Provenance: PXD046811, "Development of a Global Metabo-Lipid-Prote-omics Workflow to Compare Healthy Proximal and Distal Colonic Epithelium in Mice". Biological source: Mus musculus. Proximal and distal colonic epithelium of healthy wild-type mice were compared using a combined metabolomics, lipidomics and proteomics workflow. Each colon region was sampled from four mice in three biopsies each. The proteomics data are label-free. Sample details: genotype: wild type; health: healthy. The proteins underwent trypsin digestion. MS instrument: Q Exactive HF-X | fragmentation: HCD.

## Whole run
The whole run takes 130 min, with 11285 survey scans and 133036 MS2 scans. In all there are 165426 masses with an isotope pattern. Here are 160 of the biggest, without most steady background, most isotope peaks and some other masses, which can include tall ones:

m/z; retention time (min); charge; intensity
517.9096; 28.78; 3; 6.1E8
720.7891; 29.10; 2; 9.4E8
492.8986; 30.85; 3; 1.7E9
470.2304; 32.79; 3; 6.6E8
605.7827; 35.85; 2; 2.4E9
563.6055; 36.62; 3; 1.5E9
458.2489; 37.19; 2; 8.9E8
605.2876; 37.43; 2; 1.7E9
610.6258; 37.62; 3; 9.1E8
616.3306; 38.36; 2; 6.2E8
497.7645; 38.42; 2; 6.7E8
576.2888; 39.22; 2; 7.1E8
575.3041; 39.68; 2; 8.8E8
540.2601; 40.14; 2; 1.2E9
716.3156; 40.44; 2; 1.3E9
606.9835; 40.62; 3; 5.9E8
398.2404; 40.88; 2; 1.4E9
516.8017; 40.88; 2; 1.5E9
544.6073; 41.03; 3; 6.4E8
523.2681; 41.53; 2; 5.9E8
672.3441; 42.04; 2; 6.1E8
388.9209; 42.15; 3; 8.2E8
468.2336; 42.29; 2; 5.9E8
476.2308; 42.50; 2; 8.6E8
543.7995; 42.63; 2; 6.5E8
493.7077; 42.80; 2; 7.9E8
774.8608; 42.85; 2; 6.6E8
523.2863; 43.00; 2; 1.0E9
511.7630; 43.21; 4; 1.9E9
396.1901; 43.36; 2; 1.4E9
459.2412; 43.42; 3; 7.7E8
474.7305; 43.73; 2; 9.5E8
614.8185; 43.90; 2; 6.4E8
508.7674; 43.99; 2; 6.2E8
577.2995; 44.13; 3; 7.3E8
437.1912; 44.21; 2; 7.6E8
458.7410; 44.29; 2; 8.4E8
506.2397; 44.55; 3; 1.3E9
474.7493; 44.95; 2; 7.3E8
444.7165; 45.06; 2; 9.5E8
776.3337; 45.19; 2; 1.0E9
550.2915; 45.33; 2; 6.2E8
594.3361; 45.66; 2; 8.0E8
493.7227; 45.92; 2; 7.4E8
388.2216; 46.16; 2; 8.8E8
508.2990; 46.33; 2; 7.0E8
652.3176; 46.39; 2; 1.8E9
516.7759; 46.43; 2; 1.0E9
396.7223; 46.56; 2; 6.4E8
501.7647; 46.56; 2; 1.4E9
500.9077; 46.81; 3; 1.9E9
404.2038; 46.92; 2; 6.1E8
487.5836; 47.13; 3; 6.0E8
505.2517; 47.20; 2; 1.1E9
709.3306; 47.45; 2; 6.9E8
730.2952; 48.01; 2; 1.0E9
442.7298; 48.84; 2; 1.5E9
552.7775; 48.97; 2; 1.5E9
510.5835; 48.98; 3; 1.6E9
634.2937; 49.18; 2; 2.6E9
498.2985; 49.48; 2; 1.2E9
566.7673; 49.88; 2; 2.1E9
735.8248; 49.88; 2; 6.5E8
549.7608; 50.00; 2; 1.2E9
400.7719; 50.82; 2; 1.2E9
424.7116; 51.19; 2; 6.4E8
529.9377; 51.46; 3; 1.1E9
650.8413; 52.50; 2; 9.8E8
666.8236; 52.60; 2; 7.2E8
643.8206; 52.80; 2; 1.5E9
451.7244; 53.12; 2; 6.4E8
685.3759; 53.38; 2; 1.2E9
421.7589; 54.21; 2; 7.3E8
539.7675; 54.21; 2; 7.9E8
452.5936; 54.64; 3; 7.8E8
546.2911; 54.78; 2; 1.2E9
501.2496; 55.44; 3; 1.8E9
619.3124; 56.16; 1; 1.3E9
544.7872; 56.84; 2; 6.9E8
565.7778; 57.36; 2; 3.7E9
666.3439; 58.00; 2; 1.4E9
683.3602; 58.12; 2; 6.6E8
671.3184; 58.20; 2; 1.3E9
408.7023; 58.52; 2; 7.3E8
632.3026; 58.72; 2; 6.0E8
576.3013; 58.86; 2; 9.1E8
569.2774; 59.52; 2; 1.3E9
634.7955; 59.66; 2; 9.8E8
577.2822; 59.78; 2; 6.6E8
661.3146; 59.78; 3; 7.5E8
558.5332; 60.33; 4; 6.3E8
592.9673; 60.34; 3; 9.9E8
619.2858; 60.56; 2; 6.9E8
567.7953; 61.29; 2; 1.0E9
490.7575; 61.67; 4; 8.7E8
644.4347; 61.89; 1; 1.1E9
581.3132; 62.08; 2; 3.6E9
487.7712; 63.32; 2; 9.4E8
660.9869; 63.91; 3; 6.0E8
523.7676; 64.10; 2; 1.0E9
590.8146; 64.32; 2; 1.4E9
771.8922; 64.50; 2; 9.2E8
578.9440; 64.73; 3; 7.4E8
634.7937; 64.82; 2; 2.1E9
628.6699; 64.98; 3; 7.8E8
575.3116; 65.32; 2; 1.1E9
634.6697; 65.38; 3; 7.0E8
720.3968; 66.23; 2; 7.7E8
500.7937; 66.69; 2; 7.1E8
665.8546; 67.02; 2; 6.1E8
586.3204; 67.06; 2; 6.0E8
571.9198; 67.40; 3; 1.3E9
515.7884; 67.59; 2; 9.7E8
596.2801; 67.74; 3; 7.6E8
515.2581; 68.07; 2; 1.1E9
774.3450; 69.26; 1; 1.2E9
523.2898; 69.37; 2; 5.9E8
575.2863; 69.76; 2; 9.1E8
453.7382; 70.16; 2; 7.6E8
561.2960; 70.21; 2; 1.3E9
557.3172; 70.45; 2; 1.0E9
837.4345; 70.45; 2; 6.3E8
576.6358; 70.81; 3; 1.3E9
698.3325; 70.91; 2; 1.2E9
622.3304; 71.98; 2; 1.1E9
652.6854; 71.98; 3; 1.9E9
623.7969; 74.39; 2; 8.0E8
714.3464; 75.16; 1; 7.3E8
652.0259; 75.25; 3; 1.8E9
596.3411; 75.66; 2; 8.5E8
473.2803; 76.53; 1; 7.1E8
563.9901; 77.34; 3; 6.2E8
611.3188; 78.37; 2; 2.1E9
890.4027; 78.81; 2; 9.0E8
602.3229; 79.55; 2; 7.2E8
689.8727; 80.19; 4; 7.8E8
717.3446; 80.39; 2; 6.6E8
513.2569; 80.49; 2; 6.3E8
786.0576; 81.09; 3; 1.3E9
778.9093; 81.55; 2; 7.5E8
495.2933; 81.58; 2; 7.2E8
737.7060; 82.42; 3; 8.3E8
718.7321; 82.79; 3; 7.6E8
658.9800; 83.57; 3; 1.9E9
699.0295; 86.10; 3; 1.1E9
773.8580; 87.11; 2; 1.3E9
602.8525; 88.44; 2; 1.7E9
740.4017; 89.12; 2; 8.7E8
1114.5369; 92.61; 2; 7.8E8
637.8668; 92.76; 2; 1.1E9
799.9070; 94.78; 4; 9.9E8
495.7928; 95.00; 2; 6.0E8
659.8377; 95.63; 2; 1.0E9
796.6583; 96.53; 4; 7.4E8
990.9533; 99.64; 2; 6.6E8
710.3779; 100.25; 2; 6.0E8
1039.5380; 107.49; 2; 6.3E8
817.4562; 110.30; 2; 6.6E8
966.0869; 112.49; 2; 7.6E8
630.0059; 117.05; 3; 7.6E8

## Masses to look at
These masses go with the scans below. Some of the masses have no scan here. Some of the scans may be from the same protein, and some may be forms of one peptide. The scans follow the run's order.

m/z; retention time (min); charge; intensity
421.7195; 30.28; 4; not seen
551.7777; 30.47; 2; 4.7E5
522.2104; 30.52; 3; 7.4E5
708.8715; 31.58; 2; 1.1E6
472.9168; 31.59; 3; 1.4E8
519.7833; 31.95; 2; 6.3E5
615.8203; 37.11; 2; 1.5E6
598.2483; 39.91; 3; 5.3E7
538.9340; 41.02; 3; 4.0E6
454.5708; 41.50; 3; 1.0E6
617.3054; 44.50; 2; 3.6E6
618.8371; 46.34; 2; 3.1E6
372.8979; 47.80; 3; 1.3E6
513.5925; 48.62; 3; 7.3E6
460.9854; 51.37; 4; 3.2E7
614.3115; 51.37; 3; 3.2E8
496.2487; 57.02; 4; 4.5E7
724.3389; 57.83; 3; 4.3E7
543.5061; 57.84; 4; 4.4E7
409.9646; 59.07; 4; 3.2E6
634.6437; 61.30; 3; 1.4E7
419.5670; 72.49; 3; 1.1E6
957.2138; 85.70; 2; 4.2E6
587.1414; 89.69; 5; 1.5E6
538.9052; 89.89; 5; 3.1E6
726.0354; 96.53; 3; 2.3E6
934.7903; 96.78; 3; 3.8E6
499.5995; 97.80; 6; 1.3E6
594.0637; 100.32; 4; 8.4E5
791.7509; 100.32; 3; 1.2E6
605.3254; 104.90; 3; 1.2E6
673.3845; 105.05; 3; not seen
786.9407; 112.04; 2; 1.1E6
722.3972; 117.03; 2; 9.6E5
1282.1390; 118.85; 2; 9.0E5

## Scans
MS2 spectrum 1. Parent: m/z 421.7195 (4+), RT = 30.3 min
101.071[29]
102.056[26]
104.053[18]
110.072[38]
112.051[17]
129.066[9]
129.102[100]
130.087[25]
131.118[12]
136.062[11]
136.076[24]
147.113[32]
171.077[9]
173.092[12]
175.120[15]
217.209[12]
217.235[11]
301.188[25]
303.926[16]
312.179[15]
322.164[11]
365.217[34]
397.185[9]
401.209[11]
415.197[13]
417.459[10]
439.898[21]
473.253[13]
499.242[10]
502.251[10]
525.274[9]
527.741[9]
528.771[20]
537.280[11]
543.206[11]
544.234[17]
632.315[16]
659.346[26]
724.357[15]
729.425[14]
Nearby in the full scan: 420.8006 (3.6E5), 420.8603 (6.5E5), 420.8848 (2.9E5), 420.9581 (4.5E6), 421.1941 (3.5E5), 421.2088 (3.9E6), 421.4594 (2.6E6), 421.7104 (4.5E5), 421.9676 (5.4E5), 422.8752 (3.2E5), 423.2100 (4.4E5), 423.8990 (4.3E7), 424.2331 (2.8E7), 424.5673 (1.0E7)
Peak assignments: 101.071 = imm(Q) | 102.056 = imm(E) | 104.053 = imm(M) | 110.072 = imm(H) | 129.102 = y1-18 | 130.087 = y1-17 | 147.113 = y1 | 397.185 = b3-18 | 415.197 = b3 | 417.459 = precursor-17^4+ | 527.741 = b8^2+ | 544.234 = b4
Shortlist:
* REEEMKNHQEILK (high, 90%)

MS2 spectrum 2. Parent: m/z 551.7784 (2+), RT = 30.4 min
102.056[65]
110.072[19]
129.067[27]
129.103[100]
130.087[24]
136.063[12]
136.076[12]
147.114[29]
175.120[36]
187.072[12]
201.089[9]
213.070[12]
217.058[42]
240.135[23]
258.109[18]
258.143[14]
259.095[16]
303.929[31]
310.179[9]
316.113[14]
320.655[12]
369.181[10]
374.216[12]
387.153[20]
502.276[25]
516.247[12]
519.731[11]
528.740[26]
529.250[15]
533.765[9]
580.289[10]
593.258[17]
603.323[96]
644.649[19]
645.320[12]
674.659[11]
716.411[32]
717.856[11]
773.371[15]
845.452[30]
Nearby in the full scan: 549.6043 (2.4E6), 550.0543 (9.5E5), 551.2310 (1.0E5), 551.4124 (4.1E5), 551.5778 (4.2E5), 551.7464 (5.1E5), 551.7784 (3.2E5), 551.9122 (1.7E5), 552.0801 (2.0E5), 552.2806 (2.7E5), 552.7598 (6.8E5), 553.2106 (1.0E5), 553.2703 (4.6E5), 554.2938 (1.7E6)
Peak assignments: 102.056 = imm(E) | 129.067 = b2 | 175.120 = y1 | 258.109 = b3 | 316.113 = int(GEE) | 374.216 = y3 | 387.153 = b4 | 502.276 = y4 | 603.323 = y5 | 716.411 = y6 | 845.452 = y7
Shortlist:
* AGEEITQAQR (very high, 99%)

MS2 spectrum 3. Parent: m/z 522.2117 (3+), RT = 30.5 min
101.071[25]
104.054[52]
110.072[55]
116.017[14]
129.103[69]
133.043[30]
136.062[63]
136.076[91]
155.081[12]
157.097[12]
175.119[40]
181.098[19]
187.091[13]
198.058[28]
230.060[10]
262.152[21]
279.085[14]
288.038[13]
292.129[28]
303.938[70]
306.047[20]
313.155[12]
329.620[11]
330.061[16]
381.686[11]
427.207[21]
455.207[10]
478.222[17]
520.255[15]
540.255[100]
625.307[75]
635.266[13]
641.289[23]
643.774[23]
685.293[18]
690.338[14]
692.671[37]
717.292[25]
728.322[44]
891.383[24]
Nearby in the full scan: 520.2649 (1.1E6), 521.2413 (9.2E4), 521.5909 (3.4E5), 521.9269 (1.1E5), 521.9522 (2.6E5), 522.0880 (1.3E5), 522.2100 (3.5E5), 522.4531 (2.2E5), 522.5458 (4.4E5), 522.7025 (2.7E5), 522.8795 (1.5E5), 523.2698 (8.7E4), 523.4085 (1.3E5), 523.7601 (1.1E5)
Peak assignments: 104.054 = imm(M) | 110.072 = imm(H) | 136.076 = imm(Y) | 175.119 = y1 | 262.152 = y2 | 279.085 = b2 | 478.222 = y4 | 635.266 = y11-17^2+ | 641.289 = y5 | 643.774 = y11^2+ | 685.293 = y12-64^2+ | 717.292 = y12^2+ | 728.322 = y6 | 891.383 = y7
Shortlist:
* MM[+15.9949]NGSHYSYSESR (high, 90%)
* M[+15.9949]MNGSHYSYSESR (very low, 5%)

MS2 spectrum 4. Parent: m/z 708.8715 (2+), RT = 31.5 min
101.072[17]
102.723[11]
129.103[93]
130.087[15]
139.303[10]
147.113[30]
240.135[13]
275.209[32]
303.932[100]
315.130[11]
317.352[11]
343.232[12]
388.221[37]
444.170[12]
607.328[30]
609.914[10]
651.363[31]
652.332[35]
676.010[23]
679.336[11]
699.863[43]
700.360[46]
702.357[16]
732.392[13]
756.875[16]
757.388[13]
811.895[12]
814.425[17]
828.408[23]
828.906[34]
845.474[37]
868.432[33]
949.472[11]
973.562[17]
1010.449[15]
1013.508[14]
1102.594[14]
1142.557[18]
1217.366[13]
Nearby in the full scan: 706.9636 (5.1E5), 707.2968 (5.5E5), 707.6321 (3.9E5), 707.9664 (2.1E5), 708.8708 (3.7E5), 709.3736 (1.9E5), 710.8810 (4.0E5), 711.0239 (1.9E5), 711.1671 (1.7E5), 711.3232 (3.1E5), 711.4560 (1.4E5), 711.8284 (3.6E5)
Peak assignments: 101.072 = imm(Q) | 129.103 = y1-18 | 130.087 = y1-17 | 147.113 = y1 | 275.209 = y2 | 315.130 = b3 | 444.170 = b4 | 607.328 = y10-17^2+ | 651.363 = y11^2+ | 699.863 = precursor-18^2+ | 700.360 = precursor-17^2+ | 732.392 = y6 | 845.474 = y7 | 973.562 = y8 | 1013.508 = b9 | 1102.594 = y9
Shortlist:
* DAQEKLEQAEKK (very high, 99%)

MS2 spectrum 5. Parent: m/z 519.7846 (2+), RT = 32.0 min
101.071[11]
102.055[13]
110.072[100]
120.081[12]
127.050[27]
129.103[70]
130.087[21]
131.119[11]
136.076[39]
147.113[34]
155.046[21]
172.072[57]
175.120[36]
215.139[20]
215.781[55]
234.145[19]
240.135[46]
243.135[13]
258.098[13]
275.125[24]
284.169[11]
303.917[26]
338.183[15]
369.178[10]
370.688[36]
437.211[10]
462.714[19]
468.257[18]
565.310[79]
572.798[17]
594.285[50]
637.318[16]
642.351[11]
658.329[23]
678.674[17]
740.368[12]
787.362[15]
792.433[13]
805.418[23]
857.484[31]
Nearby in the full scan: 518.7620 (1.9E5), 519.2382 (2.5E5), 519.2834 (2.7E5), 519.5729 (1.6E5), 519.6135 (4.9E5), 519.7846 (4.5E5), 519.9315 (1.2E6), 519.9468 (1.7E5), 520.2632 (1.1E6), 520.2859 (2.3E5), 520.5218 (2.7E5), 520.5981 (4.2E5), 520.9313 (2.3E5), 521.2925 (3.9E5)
Peak assignments: 129.103 = y1-18 | 130.087 = y1-17 | 136.076 = imm(Y) | 147.113 = y1 | 234.145 = y2 | 637.318 = y6-17 | 642.351 = b6 | 805.418 = b7
Shortlist:
* LRDVSAYSK (low, 60%)
* KSLNAGAYSK (very low, 5%)

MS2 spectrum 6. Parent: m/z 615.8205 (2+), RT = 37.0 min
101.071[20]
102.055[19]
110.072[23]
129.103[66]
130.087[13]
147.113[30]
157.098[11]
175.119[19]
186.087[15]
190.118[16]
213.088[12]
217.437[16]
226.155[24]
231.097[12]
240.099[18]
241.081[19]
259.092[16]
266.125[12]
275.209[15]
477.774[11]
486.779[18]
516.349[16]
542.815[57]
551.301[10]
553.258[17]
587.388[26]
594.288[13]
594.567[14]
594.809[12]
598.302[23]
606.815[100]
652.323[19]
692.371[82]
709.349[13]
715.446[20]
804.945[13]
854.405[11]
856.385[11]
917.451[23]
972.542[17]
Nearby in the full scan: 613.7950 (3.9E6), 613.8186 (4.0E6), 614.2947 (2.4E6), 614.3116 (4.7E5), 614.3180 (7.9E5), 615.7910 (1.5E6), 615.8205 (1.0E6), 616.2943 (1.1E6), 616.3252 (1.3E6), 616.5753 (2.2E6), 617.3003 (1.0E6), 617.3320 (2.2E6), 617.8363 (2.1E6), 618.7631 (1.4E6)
Peak assignments: 101.071 = imm(Q) | 102.055 = a1 | 129.103 = y1-18 | 130.087 = y1-17 | 147.113 = y1 | 231.097 = a2 | 241.081 = b2-18 | 259.092 = b2 | 275.209 = y2 | 477.774 = y8-18^2+ | 486.779 = y8^2+ | 516.349 = y4 | 551.301 = y9^2+ | 587.388 = y5 | 606.815 = precursor-18^2+ | 715.446 = y6 | 972.542 = y8
Shortlist:
* EEEQQALQKK (very high, 99%)

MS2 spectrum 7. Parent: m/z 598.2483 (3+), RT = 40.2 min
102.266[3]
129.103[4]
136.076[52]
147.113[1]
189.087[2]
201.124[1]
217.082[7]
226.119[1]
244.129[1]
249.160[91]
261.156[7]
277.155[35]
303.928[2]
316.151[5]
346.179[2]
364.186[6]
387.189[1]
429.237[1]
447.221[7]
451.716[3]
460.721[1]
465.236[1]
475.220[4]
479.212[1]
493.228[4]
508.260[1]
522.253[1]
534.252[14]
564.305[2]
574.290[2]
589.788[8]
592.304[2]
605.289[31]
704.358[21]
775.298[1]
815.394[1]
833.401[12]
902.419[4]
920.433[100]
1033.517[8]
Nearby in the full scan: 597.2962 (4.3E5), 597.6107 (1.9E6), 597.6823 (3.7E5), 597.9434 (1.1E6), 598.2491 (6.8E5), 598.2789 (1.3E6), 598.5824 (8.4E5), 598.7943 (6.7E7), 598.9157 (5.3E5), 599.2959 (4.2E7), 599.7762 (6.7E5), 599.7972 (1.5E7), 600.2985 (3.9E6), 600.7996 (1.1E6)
Peak assignments: no ion series assigned
Shortlist: none found

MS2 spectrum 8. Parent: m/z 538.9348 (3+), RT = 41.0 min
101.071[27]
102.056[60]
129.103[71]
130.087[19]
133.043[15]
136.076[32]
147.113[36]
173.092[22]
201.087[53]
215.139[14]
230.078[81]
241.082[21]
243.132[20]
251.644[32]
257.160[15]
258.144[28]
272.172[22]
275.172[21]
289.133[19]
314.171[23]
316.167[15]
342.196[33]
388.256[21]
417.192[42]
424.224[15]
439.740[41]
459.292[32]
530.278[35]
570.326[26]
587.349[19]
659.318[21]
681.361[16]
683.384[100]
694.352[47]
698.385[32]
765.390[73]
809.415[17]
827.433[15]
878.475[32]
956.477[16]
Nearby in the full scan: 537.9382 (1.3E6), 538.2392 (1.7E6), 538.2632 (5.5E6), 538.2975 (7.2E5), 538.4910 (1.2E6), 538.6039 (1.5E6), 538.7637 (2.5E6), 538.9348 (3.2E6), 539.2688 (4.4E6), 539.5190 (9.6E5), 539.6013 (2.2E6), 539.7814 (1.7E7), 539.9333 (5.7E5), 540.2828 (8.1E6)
Peak assignments: 101.071 = imm(Q) | 102.056 = imm(E) | 129.103 = y1-18 | 130.087 = y1-17 | 133.043 = a1 | 147.113 = y1 | 257.160 = y2-18 | 258.144 = y2-17 | 275.172 = y2 | 289.133 = b2 | 388.256 = y3 | 417.192 = b3 | 459.292 = y4 | 530.278 = b4 | 570.326 = y5-17 | 587.349 = y5 | 659.318 = b5 | 681.361 = y6-17 | 698.385 = y6 | 809.415 = y7-18 | 827.433 = y7 | 956.477 = y8
Shortlist:
* C[+57.0215]KQLEEEQ[-17.0265]QALQK (moderate, 65%)
* C[+57.0215]KQLEEEQQ[-17.0265]ALQK (very low, 5%)

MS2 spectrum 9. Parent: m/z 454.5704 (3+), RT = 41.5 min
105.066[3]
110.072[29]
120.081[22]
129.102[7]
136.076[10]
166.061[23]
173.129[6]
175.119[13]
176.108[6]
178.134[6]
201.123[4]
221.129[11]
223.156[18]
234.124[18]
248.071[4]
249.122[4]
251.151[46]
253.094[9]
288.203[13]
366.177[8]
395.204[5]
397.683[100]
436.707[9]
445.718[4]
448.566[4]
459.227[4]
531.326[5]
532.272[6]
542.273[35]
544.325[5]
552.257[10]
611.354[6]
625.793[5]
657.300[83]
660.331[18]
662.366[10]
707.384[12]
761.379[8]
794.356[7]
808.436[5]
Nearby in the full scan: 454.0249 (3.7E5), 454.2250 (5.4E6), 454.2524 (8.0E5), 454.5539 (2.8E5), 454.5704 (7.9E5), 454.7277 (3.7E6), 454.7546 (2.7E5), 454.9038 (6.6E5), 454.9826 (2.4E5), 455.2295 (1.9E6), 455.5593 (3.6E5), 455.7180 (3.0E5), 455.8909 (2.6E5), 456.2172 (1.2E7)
Peak assignments: 110.072 = imm(H) | 175.119 = y1 | 448.566 = precursor-18^3+ | 542.273 = b9-17^2+
Shortlist:
* ELHLDHNQISR (low, 60%)

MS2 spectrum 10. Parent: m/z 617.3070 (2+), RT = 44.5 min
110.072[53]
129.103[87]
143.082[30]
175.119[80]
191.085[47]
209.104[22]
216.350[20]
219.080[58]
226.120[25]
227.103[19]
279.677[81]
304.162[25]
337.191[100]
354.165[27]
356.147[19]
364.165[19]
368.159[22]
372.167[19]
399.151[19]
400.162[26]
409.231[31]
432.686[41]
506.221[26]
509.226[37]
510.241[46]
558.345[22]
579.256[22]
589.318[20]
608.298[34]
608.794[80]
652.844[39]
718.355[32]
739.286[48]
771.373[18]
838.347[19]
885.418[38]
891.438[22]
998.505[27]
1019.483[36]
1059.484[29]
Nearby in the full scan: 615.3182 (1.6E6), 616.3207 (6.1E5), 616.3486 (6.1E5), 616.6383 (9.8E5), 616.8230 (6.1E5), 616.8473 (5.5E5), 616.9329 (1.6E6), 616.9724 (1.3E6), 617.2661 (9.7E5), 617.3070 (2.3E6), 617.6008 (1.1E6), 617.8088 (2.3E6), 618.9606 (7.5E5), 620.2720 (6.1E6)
Peak assignments: no ion series assigned
Shortlist: no reliable match

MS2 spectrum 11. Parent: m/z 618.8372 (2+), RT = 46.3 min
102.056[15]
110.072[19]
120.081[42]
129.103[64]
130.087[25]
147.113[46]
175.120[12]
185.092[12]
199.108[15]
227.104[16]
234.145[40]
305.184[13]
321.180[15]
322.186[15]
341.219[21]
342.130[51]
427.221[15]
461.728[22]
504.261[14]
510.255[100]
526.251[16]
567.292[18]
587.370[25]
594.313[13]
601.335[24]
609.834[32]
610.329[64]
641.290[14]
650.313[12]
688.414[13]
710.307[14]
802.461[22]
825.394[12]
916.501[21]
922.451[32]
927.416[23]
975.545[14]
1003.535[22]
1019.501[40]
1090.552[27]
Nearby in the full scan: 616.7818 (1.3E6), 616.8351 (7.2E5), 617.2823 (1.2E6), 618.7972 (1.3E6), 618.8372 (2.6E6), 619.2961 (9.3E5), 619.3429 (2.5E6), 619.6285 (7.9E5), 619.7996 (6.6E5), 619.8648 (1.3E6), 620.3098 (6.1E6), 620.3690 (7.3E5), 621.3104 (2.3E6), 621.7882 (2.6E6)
Peak assignments: 120.081 = imm(F) | 129.103 = y1-18 | 130.087 = y1-17 | 147.113 = y1 | 234.145 = y2 | 321.180 = y3 | 587.370 = b5 | 609.834 = precursor-18^2+ | 610.329 = precursor-17^2+ | 650.313 = y6 | 688.414 = b6 | 802.461 = b7 | 916.501 = b8 | 975.545 = a9 | 1003.535 = b9 | 1090.552 = b10
Shortlist:
* RLGFITNNSSK (very high, 99%)

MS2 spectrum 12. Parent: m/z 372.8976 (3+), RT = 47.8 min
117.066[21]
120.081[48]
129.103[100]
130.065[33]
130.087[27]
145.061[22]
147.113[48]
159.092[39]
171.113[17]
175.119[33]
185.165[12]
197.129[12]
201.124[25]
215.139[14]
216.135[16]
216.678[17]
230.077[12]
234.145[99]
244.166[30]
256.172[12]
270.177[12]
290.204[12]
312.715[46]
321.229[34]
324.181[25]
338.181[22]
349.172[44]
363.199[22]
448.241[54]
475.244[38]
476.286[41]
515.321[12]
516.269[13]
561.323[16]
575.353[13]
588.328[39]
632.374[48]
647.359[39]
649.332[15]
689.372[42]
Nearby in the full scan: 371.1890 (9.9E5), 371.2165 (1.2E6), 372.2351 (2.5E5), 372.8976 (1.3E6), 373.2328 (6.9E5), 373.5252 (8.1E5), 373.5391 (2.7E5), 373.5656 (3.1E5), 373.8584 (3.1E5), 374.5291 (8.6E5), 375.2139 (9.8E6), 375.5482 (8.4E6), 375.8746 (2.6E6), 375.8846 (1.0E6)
Peak assignments: 129.103 = b2^2+ | 130.087 = y1-17 | 147.113 = y1 | 159.092 = imm(W) | 216.135 = y2-18 | 234.145 = y2 | 349.172 = y3 | 448.241 = y4 | 561.323 = y5
Shortlist:
* KKIWLVDSK (very high, 99%)

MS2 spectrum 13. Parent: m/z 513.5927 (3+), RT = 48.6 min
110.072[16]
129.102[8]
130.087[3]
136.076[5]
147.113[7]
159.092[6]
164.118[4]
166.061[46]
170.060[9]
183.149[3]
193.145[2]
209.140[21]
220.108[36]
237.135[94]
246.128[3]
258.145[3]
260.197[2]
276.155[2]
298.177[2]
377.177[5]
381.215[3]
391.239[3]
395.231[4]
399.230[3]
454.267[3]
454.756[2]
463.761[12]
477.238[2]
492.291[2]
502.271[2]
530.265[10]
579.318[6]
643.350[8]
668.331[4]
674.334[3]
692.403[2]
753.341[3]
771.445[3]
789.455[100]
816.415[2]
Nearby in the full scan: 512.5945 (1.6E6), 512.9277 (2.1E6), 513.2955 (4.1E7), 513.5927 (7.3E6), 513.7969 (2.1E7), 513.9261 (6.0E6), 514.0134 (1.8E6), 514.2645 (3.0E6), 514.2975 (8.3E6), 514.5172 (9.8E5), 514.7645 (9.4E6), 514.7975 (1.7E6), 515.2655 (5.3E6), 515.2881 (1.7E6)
Peak assignments: 110.072 = imm(H) | 129.102 = y1-18 | 130.087 = y1-17 | 147.113 = y1 | 159.092 = imm(W) | 258.145 = y2-18 | 276.155 = y2 | 477.238 = y9^2+ | 668.331 = y13-17^2+ | 674.334 = y6 | 816.415 = y8
Shortlist:
* WQATVHAAPSVDEK (high, 90%)
Likely also present: VHPISTMIK (2+, m/z 513.30): 237.135 = b2 | 260.197 = y2 | 391.239 = y3 | 579.318 = y5 | 692.403 = y6 | 789.455 = y7

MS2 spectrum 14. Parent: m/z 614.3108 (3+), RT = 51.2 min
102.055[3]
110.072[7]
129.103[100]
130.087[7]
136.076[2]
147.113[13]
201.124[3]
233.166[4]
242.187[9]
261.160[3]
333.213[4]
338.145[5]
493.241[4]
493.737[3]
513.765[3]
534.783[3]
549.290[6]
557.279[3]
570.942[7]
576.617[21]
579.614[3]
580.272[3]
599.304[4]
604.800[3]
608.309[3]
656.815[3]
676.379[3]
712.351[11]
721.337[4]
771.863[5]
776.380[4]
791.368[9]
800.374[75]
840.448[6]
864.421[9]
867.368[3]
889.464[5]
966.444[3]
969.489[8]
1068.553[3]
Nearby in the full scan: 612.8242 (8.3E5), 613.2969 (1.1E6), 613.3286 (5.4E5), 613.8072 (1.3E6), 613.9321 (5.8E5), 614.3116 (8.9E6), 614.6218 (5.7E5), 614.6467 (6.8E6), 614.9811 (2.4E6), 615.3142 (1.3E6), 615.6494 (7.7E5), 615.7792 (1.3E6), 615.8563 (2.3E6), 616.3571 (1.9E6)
Peak assignments: 102.055 = imm(E) | 129.103 = y1-18 | 130.087 = y1-17 | 136.076 = imm(Y) | 147.113 = y1 | 242.187 = b2 | 333.213 = y3 | 534.783 = y9^2+ | 549.290 = y5 | 576.617 = y15^3+ | 599.304 = y10^2+ | 608.309 = precursor-18^3+ | 656.815 = y11^2+ | 712.351 = y6 | 721.337 = y12^2+ | 771.863 = y13^2+ | 791.368 = y14-18^2+ | 800.374 = y14^2+ | 840.448 = y7 | 864.421 = y15^2+ | 969.489 = y8 | 1068.553 = y9
Shortlist:
* LKGTEDEVEKYSESVK (very high, 99%)

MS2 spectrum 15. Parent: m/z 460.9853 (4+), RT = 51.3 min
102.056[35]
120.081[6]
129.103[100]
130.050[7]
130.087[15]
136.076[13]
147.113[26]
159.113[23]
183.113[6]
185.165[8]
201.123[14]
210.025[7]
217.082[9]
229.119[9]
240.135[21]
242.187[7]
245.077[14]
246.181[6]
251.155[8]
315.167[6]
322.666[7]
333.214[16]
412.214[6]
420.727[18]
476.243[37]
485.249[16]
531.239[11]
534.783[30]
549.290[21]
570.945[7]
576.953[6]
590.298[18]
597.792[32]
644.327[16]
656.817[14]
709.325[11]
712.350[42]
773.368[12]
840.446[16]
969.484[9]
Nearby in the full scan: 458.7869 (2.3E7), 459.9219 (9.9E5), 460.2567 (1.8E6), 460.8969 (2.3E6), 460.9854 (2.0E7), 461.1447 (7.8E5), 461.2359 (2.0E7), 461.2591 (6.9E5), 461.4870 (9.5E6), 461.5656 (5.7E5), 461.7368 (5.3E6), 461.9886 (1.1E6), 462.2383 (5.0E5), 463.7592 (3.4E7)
The same neutral mass as scan 14, in a different charge state and at about the same time. The peaks in common include that scan's y1, y3, y5, y6, y7, y8, y9^2+ and y11^2+.
Peak assignments: 102.056 = imm(E) | 129.103 = y1-18 | 130.087 = y1-17 | 136.076 = imm(Y) | 147.113 = y1 | 201.123 = int(EV-28) | 217.082 = int(SE) | 229.119 = int(EV) | 242.187 = b2 | 245.077 = int(ED) | 246.181 = y2 | 322.666 = b6^2+ | 333.214 = y3 | 412.214 = y7-17^2+ | 420.727 = y7^2+ | 476.243 = y8-18^2+ | 485.249 = y8^2+ | 534.783 = y9^2+ | 549.290 = y5 | 590.298 = y10-18^2+ | 644.327 = b6 | 656.817 = y11^2+ | 712.350 = y6 | 773.368 = b7 | 840.446 = y7 | 969.484 = y8
Shortlist:
* LKGTEDEVEKYSESVK (very high, 99%)

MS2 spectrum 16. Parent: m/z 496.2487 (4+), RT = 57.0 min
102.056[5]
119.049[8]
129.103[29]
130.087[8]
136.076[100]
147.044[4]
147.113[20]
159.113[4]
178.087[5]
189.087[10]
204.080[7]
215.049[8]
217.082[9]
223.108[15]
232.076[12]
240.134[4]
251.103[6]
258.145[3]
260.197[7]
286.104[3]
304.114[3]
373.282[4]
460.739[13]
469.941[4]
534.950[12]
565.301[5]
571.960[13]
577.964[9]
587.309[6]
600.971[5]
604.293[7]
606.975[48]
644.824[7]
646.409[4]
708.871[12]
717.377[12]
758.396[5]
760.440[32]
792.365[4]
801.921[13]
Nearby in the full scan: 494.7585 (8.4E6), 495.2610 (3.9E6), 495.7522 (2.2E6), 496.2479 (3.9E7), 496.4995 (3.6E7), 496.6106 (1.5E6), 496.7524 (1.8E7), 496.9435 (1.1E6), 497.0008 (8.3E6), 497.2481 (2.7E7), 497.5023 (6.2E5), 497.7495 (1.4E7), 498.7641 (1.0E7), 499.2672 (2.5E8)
Peak assignments: 102.056 = imm(E) | 129.103 = y1-18 | 130.087 = y1-17 | 136.076 = imm(Y) | 147.113 = y1 | 189.087 = int(SE-28) | 217.082 = int(SE) | 223.108 = a2 | 251.103 = b2 | 258.145 = y2-18 | 286.104 = int(SES-18) | 304.114 = int(SES) | 534.950 = y14^3+ | 577.964 = y15^3+ | 587.309 = y10^2+ | 604.293 = y5 | 606.975 = y16^3+ | 644.824 = y11^2+ | 708.871 = y12^2+ | 717.377 = y6 | 801.921 = y14^2+
Shortlist:
* YSESVKDAQEKLEQAEK (very high, 99%)

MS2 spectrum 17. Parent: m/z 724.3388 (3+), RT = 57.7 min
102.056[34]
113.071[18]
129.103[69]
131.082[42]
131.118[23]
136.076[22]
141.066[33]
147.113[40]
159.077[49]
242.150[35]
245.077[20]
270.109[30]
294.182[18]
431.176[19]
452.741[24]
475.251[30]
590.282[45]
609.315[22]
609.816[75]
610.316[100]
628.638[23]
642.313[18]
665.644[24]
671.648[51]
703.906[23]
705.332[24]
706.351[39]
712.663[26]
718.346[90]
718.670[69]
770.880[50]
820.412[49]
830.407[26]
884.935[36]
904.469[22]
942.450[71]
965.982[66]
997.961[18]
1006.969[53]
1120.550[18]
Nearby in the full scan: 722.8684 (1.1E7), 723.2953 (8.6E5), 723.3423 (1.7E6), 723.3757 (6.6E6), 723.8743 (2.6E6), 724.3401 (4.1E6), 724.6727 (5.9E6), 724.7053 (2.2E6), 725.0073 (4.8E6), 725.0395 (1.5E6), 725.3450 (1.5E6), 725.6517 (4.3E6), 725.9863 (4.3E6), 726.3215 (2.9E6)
Peak assignments: 102.056 = imm(E) | 129.103 = y1-18 | 131.082 = a2 | 136.076 = imm(Y) | 141.066 = b2-18 | 147.113 = y1 | 159.077 = b2 | 245.077 = int(ED) | 270.109 = b3-18 | 452.741 = y8^2+ | 475.251 = y4 | 590.282 = y5 | 628.638 = y16^3+ | 642.313 = y11^2+ | 671.648 = y17^3+ | 705.332 = y18^3+ | 706.351 = y12^2+ | 718.670 = precursor-17^3+ | 770.880 = y13^2+ | 820.412 = y14^2+ | 884.935 = y15^2+ | 904.469 = y8 | 942.450 = y16^2+ | 997.961 = y17-18^2+ | 1006.969 = y17^2+ | 1120.550 = y10
Shortlist:
* GTEDEVEKYSESVKDAQEK (very high, 99%)

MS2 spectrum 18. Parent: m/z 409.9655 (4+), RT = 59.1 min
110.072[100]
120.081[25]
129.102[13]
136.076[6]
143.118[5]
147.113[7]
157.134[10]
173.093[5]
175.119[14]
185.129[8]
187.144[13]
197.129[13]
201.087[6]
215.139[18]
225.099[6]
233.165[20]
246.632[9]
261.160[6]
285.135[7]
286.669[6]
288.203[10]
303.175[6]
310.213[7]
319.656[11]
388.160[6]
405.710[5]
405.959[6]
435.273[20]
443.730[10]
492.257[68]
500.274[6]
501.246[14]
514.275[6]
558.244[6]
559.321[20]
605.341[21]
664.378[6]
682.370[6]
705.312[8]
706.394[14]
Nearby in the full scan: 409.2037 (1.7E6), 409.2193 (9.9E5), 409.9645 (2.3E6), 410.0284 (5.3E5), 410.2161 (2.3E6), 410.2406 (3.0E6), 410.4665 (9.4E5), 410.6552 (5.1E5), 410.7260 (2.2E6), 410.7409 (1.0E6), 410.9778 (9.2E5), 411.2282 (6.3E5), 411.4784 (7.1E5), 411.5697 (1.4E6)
Peak assignments: 110.072 = imm(H) | 120.081 = imm(F) | 136.076 = imm(Y) | 157.134 = int(LA-28) | 173.093 = int(AE-28) | 175.119 = y1 | 185.129 = int(LA) | 201.087 = int(AE) | 225.099 = b2 | 233.165 = int(FI-28) | 261.160 = int(FI) | 285.135 = int(HF) | 286.669 = y4^2+ | 288.203 = y2 | 319.656 = b5^2+ | 388.160 = b3 | 405.710 = precursor-17^4+ | 405.959 = precursor-17^4+ isotope | 435.273 = y3 | 443.730 = y7^2+ | 500.274 = y8^2+ | 501.246 = b4
Shortlist:
* HSYLHLAENHFIR (very high, 99%)

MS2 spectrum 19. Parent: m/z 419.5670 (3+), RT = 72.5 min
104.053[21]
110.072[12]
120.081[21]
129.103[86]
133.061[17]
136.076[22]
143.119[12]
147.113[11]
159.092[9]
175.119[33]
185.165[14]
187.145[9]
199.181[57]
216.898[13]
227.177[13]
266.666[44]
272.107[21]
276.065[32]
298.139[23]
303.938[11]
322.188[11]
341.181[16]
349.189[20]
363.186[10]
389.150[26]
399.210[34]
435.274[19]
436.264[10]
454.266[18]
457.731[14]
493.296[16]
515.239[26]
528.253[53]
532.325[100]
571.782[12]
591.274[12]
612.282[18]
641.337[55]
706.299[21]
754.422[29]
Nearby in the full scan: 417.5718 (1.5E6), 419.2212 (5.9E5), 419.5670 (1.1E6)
Peak assignments: 120.081 = imm(F) | 175.119 = y1 | 266.666 = y4^2+ | 272.107 = b2 | 322.188 = y2 | 341.181 = int(KPD) | 363.186 = b6^2+ | 435.274 = y3 | 454.266 = int(PDKL) | 493.296 = y8^2+ | 532.325 = y4 | 612.282 = b5
Shortlist:
* C[+39.9949]KPDKLPLFR (moderate, 75%)

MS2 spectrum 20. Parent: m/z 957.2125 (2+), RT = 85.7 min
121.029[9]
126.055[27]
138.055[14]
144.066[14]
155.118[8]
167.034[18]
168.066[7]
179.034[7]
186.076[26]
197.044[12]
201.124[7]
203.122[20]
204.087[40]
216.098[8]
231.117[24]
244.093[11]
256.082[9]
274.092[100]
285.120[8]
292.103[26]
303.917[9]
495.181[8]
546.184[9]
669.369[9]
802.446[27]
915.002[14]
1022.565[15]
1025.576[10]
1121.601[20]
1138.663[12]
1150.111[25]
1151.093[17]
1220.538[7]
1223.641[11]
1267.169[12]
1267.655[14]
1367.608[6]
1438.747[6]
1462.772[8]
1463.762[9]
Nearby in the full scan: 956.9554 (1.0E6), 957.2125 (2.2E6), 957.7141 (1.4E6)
Peak assignments: no ion series assigned
Shortlist: unassigned

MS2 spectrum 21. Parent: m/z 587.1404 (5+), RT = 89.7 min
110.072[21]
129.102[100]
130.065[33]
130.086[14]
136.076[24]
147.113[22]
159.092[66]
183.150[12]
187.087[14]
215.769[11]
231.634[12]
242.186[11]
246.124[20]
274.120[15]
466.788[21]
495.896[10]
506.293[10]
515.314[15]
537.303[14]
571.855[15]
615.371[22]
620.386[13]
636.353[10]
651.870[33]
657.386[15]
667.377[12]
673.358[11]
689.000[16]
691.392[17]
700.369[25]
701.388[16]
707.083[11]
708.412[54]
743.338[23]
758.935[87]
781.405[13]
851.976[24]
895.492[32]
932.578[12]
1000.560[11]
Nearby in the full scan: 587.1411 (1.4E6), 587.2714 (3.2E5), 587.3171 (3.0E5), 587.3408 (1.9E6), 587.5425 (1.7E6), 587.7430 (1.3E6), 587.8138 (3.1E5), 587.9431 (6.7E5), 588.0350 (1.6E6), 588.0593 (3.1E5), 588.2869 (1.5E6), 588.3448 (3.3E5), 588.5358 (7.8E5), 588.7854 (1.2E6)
Peak assignments: 110.072 = imm(H) | 129.102 = y1-18 | 130.086 = y1-17 | 136.076 = imm(Y) | 147.113 = y1 | 159.092 = imm(W) | 242.186 = b2 | 246.124 = int(SW-28) | 274.120 = int(SW) | 466.788 = b8^2+ | 506.293 = b13^3+ | 515.314 = b9^2+ | 537.303 = y5 | 571.855 = b10^2+ | 615.371 = b11^2+ | 620.386 = b5 | 651.870 = y11^2+ | 667.377 = y17^3+ | 700.369 = y6 | 707.083 = b18^3+ | 708.412 = b12^2+ | 758.935 = b13^2+ | 851.976 = y14^2+ | 895.492 = y15^2+ | 1000.560 = y17^2+
Shortlist:
* LKLQHIQAPLSWTLVRPHIYGYAVK (very high, 99%)

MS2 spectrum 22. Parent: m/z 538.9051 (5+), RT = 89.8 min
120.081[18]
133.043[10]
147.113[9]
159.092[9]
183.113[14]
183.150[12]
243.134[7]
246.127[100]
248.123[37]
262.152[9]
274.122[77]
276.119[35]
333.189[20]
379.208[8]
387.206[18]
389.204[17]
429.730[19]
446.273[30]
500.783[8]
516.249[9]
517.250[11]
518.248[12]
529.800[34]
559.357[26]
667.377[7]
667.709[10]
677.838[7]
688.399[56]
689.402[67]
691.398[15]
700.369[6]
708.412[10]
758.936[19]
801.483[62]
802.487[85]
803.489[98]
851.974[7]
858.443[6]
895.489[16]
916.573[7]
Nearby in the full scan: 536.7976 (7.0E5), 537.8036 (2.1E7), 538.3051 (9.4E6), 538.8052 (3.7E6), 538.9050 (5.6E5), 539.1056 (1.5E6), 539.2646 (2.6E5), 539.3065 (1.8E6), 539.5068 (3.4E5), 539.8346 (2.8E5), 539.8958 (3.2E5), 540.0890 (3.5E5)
Relative to scan 21, the neutral mass is about 241.18 Da lighter. The peaks in common include scan 21's y1, y6, y14^2+, y15^2+ and y17^3+. Shifted by that mass: that scan's b5 to 379.208 (b3 here).
Peak assignments: 147.113 = y1 | 159.092 = imm(W) | 379.208 = b3 | 667.377 = y17^3+ | 667.709 = y17^3+ isotope | 691.398 = b6 | 700.369 = y6 | 708.412 = y12^2+ | 758.936 = y13^2+ | 851.974 = y14^2+ | 895.489 = y15^2+
Shortlist:
* LQHIQAPLSWTLVRPHIYGYAVK (high, 90%)
Likely also present: C[+57.0215]LIEILASR (2+, m/z 537.80): 262.152 = y2 | 274.122 = b2 | 333.189 = y3 | 387.206 = b3 | 446.273 = y4 | 516.249 = b4 | 559.357 = y5 | 688.399 = y6 | 801.483 = y7

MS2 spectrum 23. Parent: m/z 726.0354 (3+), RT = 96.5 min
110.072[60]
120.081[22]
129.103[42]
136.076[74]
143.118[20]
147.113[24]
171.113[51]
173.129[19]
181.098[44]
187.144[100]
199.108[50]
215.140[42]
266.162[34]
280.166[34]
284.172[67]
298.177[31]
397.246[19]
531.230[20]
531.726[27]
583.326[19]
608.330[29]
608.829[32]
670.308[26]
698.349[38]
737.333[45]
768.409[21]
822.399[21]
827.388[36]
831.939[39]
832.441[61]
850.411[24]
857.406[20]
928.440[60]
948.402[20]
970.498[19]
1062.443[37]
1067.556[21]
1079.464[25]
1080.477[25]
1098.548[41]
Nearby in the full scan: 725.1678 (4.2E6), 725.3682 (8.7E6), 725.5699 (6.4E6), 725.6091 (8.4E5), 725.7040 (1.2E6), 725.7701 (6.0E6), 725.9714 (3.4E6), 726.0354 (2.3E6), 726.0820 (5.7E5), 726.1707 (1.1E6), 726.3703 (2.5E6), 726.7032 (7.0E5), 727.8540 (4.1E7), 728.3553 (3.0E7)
Peak assignments: 110.072 = imm(H) | 129.103 = y1-18 | 136.076 = imm(Y) | 147.113 = y1 | 173.129 = a2 | 737.333 = y6 | 850.411 = y7 | 857.406 = b7 | 970.498 = b8
Shortlist:
* LSDQHYLLVGAGAIGC[+57.0215]EMLK as its M+1 isotope (moderate, 80%)

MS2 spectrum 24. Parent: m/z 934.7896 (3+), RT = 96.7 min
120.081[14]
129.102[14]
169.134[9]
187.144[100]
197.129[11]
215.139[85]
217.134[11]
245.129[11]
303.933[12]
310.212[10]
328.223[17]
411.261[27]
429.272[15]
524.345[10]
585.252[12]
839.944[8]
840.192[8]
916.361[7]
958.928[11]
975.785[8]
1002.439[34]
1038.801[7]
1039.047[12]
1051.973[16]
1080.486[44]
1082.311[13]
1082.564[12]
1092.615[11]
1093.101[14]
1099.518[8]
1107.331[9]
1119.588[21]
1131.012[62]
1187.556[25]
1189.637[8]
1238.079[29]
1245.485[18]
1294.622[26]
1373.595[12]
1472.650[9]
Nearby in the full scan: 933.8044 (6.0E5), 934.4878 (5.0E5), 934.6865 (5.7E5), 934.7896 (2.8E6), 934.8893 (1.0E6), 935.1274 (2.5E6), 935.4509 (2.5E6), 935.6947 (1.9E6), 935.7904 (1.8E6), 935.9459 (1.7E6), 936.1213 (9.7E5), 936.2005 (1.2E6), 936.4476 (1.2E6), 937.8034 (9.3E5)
Peak assignments: 120.081 = imm(F) | 129.102 = y1-18 | 187.144 = a2 | 197.129 = b2-18 | 215.139 = b2 | 310.212 = b3-18 | 328.223 = b3 | 411.261 = b4-18 | 429.272 = b4 | 524.345 = b5-18 | 585.252 = y4 | 916.361 = y7 | 958.928 = y16^2+ | 1002.439 = y17^2+ | 1051.973 = y18^2+ | 1080.486 = y19^2+ | 1131.012 = y20^2+ | 1187.556 = y21^2+ | 1238.079 = y22^2+ | 1245.485 = y10 | 1294.622 = y23^2+ | 1373.595 = y11 | 1472.650 = y12
Shortlist:
* TILTLTGVSSLEDVKSNQESDC[+57.0215]MFK (very high, 99%)

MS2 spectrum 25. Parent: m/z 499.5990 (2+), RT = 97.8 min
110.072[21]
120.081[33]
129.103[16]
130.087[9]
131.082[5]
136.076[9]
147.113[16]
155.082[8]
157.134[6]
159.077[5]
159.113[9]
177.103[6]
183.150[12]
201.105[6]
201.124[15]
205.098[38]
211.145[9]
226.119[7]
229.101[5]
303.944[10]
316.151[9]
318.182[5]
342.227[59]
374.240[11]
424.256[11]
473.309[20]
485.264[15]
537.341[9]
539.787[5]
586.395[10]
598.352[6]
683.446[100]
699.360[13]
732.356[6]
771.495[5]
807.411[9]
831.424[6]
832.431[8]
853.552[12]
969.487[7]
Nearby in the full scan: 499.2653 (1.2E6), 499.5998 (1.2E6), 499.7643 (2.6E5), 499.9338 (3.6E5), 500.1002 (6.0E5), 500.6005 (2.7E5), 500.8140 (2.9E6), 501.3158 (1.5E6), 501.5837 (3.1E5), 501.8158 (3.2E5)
Peak assignments: no ion series assigned
Shortlist: unknown

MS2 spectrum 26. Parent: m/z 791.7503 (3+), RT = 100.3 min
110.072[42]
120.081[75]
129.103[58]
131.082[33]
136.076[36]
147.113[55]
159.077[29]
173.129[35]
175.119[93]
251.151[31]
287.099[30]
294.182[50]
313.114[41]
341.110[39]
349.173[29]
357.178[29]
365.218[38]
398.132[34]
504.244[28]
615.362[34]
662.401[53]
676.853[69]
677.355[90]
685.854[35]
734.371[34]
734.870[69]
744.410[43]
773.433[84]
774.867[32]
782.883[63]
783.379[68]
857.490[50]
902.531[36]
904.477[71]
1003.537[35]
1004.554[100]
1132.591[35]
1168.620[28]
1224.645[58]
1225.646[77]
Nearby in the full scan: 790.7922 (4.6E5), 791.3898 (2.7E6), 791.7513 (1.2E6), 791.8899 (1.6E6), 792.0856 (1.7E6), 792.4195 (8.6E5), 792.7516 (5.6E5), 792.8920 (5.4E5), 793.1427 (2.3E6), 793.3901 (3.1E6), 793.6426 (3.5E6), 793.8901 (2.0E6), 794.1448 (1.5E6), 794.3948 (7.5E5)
Peak assignments: 110.072 = imm(H) | 120.081 = imm(F) | 129.103 = y1-18 | 147.113 = y1 | 251.151 = b2 | 349.173 = y3 | 676.853 = b12-18^2+ | 677.355 = b12-18^2+ isotope | 685.854 = b12^2+ | 904.477 = y8 | 1003.537 = y9 | 1132.591 = y10
Shortlist:
* HIDDKVFLTTAEVISQQVSDK (high, 90%)

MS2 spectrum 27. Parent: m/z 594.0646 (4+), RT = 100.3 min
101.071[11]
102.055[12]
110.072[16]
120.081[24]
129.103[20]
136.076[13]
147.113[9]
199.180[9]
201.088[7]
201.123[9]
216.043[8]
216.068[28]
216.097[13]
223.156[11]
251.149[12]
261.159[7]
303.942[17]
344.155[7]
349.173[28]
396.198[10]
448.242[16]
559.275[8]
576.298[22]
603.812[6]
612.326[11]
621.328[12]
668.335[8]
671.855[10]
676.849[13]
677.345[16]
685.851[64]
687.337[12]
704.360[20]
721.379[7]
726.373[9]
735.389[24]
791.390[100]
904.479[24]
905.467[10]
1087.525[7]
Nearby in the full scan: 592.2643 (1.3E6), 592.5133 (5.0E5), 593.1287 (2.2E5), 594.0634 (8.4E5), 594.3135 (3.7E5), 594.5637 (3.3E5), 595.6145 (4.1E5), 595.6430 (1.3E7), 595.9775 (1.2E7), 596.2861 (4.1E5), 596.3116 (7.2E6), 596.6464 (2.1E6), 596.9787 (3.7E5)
The same neutral mass as scan 26, in a different charge state and at about the same time. Shared peaks include that scan's b2, b12^2+, y1, y3 and y8.
Peak assignments: 101.071 = imm(Q) | 102.055 = imm(E) | 110.072 = imm(H) | 120.081 = imm(F) | 129.103 = y1-18 | 147.113 = y1 | 201.088 = int(AE) | 201.123 = int(IS) | 216.097 = int(SQ) | 223.156 = a2 | 251.149 = b2 | 261.159 = int(FL) | 344.155 = int(SQQ) | 349.173 = y3 | 396.198 = y7^2+ | 448.242 = y4 | 559.275 = y5-17 | 576.298 = y5 | 612.326 = b11-18^2+ | 621.328 = b11^2+ | 676.849 = b12-18^2+ | 677.345 = b12-17^2+ | 685.851 = b12^2+ | 687.337 = y6-17 | 704.360 = y6 | 726.373 = b13-18^2+ | 735.389 = b13^2+ | 791.390 = y7 | 904.479 = y8
Shortlist:
* HIDDKVFLTTAEVISQQVSDK (very high, 99%)

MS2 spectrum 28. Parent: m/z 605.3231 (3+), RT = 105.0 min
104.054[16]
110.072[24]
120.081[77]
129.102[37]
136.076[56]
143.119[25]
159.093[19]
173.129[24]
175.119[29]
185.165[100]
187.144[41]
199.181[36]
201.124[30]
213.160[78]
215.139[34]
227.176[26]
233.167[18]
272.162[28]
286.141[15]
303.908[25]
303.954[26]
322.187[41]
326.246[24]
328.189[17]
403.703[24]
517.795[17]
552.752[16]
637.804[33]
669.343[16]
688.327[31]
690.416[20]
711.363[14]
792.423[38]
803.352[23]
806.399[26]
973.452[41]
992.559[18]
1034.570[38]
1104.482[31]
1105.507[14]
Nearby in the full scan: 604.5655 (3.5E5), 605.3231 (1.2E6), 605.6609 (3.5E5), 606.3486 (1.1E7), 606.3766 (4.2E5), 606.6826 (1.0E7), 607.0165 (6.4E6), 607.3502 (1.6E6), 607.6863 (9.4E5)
Peak assignments: 104.054 = imm(M) | 110.072 = imm(H) | 120.081 = imm(F) | 175.119 = y1 | 185.165 = a2 | 187.144 = int(LT-28) | 199.181 = int(LL-28) | 213.160 = b2 | 215.139 = int(LT) | 227.176 = int(LL) | 272.162 = int(LTG) | 322.187 = y2 | 326.246 = b3 | 552.752 = y9^2+ | 637.804 = y11^2+ | 688.327 = y12^2+ | 803.352 = y6 | 973.452 = y8 | 1104.482 = y9
Shortlist:
* IVLLTGLMGINDHDFR (high, 90%)

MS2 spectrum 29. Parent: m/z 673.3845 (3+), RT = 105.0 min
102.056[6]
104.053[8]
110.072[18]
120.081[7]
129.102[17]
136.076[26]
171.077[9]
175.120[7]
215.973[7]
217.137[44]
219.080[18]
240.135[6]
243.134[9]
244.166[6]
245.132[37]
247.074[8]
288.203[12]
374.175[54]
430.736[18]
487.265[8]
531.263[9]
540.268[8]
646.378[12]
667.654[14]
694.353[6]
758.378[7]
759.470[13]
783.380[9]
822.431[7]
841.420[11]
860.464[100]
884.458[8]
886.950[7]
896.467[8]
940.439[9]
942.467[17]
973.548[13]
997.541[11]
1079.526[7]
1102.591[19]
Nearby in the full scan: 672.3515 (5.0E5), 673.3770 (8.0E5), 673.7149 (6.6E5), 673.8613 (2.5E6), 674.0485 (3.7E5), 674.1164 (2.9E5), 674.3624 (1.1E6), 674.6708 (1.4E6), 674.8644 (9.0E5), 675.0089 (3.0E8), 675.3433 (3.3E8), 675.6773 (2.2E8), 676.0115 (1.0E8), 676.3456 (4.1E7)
Peak assignments: 102.056 = imm(E) | 104.053 = imm(M) | 129.102 = y1-18 | 136.076 = imm(Y) | 646.378 = y6 | 759.470 = y7 | 884.458 = b8 | 997.541 = b9
Shortlist:
* MVEKEIPGIYVLSLEIGK (low, 60%)
Likely also present: MLELPEAFLAGR (2+, m/z 673.86): 175.120 = y1 | 245.132 = b2 | 374.175 = b3 | 860.464 = y8 | 973.548 = y9 | 1102.591 = y10

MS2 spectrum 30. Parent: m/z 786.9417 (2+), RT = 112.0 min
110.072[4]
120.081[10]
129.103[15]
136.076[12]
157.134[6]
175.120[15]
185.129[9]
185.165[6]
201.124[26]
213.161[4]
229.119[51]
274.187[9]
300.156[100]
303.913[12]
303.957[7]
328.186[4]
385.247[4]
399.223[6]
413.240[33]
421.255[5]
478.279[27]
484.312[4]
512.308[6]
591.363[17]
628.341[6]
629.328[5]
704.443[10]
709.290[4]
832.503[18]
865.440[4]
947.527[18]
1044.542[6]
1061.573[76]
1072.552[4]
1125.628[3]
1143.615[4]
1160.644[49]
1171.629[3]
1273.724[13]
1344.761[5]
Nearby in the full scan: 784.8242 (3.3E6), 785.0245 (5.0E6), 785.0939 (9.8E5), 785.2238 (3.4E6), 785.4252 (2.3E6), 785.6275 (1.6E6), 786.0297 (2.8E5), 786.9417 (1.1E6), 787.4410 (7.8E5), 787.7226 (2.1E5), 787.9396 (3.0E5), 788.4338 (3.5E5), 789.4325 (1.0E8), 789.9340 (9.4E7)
Peak assignments: 120.081 = imm(F) | 157.134 = int(LA-28) | 175.120 = y1 | 185.129 = int(LA) | 185.165 = int(LV-28) | 201.124 = a2 | 213.161 = int(LV) | 229.119 = b2 | 274.187 = y2 | 300.156 = b3 | 385.247 = a4 | 413.240 = b4 | 421.255 = y3 | 478.279 = y4 | 484.312 = a5 | 512.308 = b5 | 591.363 = y5 | 704.443 = y6 | 832.503 = y7 | 947.527 = y8 | 1044.542 = y9-17 | 1061.573 = y9 | 1143.615 = y10-17 | 1160.644 = y10 | 1273.724 = y11 | 1344.761 = y12
Shortlist:
* DLALVNDQLLGFVR (very high, 99%)

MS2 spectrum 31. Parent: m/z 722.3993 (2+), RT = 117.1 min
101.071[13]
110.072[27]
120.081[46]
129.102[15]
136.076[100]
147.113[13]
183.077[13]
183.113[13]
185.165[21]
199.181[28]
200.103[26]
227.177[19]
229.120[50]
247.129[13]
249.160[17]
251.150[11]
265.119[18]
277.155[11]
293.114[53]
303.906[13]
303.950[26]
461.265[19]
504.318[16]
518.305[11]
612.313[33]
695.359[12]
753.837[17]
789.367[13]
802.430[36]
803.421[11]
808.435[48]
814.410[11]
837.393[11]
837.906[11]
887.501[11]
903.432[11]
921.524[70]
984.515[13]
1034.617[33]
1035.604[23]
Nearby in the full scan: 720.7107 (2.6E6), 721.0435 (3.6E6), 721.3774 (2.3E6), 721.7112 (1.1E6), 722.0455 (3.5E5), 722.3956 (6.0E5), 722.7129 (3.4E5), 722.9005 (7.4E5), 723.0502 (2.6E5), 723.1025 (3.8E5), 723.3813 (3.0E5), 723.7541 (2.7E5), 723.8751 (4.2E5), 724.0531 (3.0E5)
Peak assignments: 110.072 = imm(H) | 120.081 = imm(F) | 136.076 = imm(Y) | 199.181 = int(IL-28) | 227.177 = int(IL) | 229.120 = y2-18 | 247.129 = y2 | 249.160 = int(LY-28) | 251.150 = b2 | 265.119 = int(YE-28) | 277.155 = int(LY) | 293.114 = int(YE) | 461.265 = b8^2+ | 612.313 = b5 | 808.435 = b7 | 921.524 = b8
Shortlist:
* IHVDFPVILYEV (very high, 99%)

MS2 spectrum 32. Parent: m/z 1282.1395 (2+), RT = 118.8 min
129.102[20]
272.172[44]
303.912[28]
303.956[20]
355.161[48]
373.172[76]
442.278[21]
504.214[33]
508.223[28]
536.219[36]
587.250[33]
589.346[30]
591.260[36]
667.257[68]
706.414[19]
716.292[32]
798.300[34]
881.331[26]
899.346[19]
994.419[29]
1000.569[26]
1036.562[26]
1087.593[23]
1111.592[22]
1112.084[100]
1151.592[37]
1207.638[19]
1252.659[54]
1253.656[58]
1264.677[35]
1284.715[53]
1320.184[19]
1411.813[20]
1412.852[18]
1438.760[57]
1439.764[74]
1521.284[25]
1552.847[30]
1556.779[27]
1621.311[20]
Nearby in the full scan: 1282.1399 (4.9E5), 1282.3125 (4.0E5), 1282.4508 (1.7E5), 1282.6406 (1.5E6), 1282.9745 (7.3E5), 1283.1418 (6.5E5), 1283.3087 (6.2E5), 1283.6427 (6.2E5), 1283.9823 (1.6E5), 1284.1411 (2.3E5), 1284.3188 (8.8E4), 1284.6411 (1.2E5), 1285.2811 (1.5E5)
Peak assignments: 272.172 = y2 | 442.278 = y4 | 508.223 = a5 | 536.219 = b5 | 589.346 = y5 | 667.257 = b6 | 798.300 = b7 | 881.331 = b8-18 | 899.346 = b8 | 994.419 = b9-18 | 1111.592 = y21^2+ | 1252.659 = y12 | 1253.656 = y12 isotope | 1438.760 = y14 | 1439.764 = y14 isotope
Shortlist:
* C[+39.9949]PTPPMMTLISVGGQHQGVFGLPR (low, 40%)

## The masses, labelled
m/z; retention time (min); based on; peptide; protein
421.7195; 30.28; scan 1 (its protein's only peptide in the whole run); REEEMKNHQEILK; Rnf214 (rests on one peptide)
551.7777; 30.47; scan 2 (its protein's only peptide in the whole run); AGEEITQAQR; Ncf1 (rests on one peptide)
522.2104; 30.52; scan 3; MM[+15.9949]NGSHYSYSESR (site uncertain); Park7
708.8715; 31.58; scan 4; DAQEKLEQAEKK; Tpm2
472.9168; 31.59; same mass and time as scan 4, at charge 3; DAQEKLEQAEKK; Tpm2
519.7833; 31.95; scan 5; LRDVSAYSK (uncertain); -
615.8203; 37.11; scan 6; EEEQQALQKK; Tpm2
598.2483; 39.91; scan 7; unassigned; -
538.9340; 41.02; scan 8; C[+57.0215]KQLEEEQ[-17.0265]QALQK (uncertain); Tpm2, if the peptide is right
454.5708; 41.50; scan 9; ELHLDHNQISR (uncertain); Fmod, if the peptide is right
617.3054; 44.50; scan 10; unassigned; -
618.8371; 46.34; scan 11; RLGFITNNSSK; Pgp
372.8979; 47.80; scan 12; KKIWLVDSK; Me1
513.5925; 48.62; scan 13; WQATVHAAPSVDEK; Mrps30
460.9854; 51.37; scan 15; LKGTEDEVEKYSESVK; Tpm2
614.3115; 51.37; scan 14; LKGTEDEVEKYSESVK; Tpm2
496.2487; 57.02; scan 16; YSESVKDAQEKLEQAEK; Tpm2
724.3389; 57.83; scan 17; GTEDEVEKYSESVKDAQEK; Tpm2
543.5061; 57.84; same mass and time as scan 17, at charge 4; GTEDEVEKYSESVKDAQEK; Tpm2
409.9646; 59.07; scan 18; HSYLHLAENHFIR; Uba7
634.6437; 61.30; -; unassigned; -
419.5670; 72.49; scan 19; C[+39.9949]KPDKLPLFR (uncertain); Mrps30, if the peptide is right
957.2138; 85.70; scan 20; unassigned; -
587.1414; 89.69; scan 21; LKLQHIQAPLSWTLVRPHIYGYAVK; Tmt1a
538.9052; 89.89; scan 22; LQHIQAPLSWTLVRPHIYGYAVK; Tmt1a
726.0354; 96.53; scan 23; LSDQHYLLVGAGAIGC[+57.0215]EMLK as its M+1 isotope (uncertain); Uba7, if the peptide is right
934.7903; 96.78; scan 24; TILTLTGVSSLEDVKSNQESDC[+57.0215]MFK; Pgp
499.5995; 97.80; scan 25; unassigned; -
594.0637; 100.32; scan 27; HIDDKVFLTTAEVISQQVSDK; Me1
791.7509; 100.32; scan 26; HIDDKVFLTTAEVISQQVSDK; Me1
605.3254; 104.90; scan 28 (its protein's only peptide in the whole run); IVLLTGLMGINDHDFR; Ifi214 (or a close relative) (rests on one peptide)
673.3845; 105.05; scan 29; MVEKEIPGIYVLSLEIGK (uncertain); Ppt1, if the peptide is right
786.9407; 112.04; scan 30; DLALVNDQLLGFVR; Pds5a
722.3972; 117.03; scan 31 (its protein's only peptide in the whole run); IHVDFPVILYEV; Tusc2 (rests on one peptide)
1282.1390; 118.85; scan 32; C[+39.9949]PTPPMMTLISVGGQHQGVFGLPR (only a guess); Ppt1, if the peptide is right

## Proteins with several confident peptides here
- Scans 4, 6, 14, 15, 16 and 17: 5 peptides of Tropomyosin beta chain (Tpm2, P58774). These scans cover residues 40-77 of its 284 residues. Scan 8 may belong here too.
- Scans 11 and 24: 2 peptides of Glycerol-3-phosphate phosphatase (Pgp, Q8CHP8). These scans cover residues 62-72 and 276-300 of its 321 residues.
- Scans 12, 26 and 27: 2 peptides of NADP-dependent malic enzyme (Me1, P06801). These scans cover residues 329-337 and 472-492 of its 572 residues.
- Scans 21 and 22: 2 peptides of Methyltransferase like 7A1 (Tmt1a, Q8C6B0). These scans cover residues 220-244 of its 244 residues.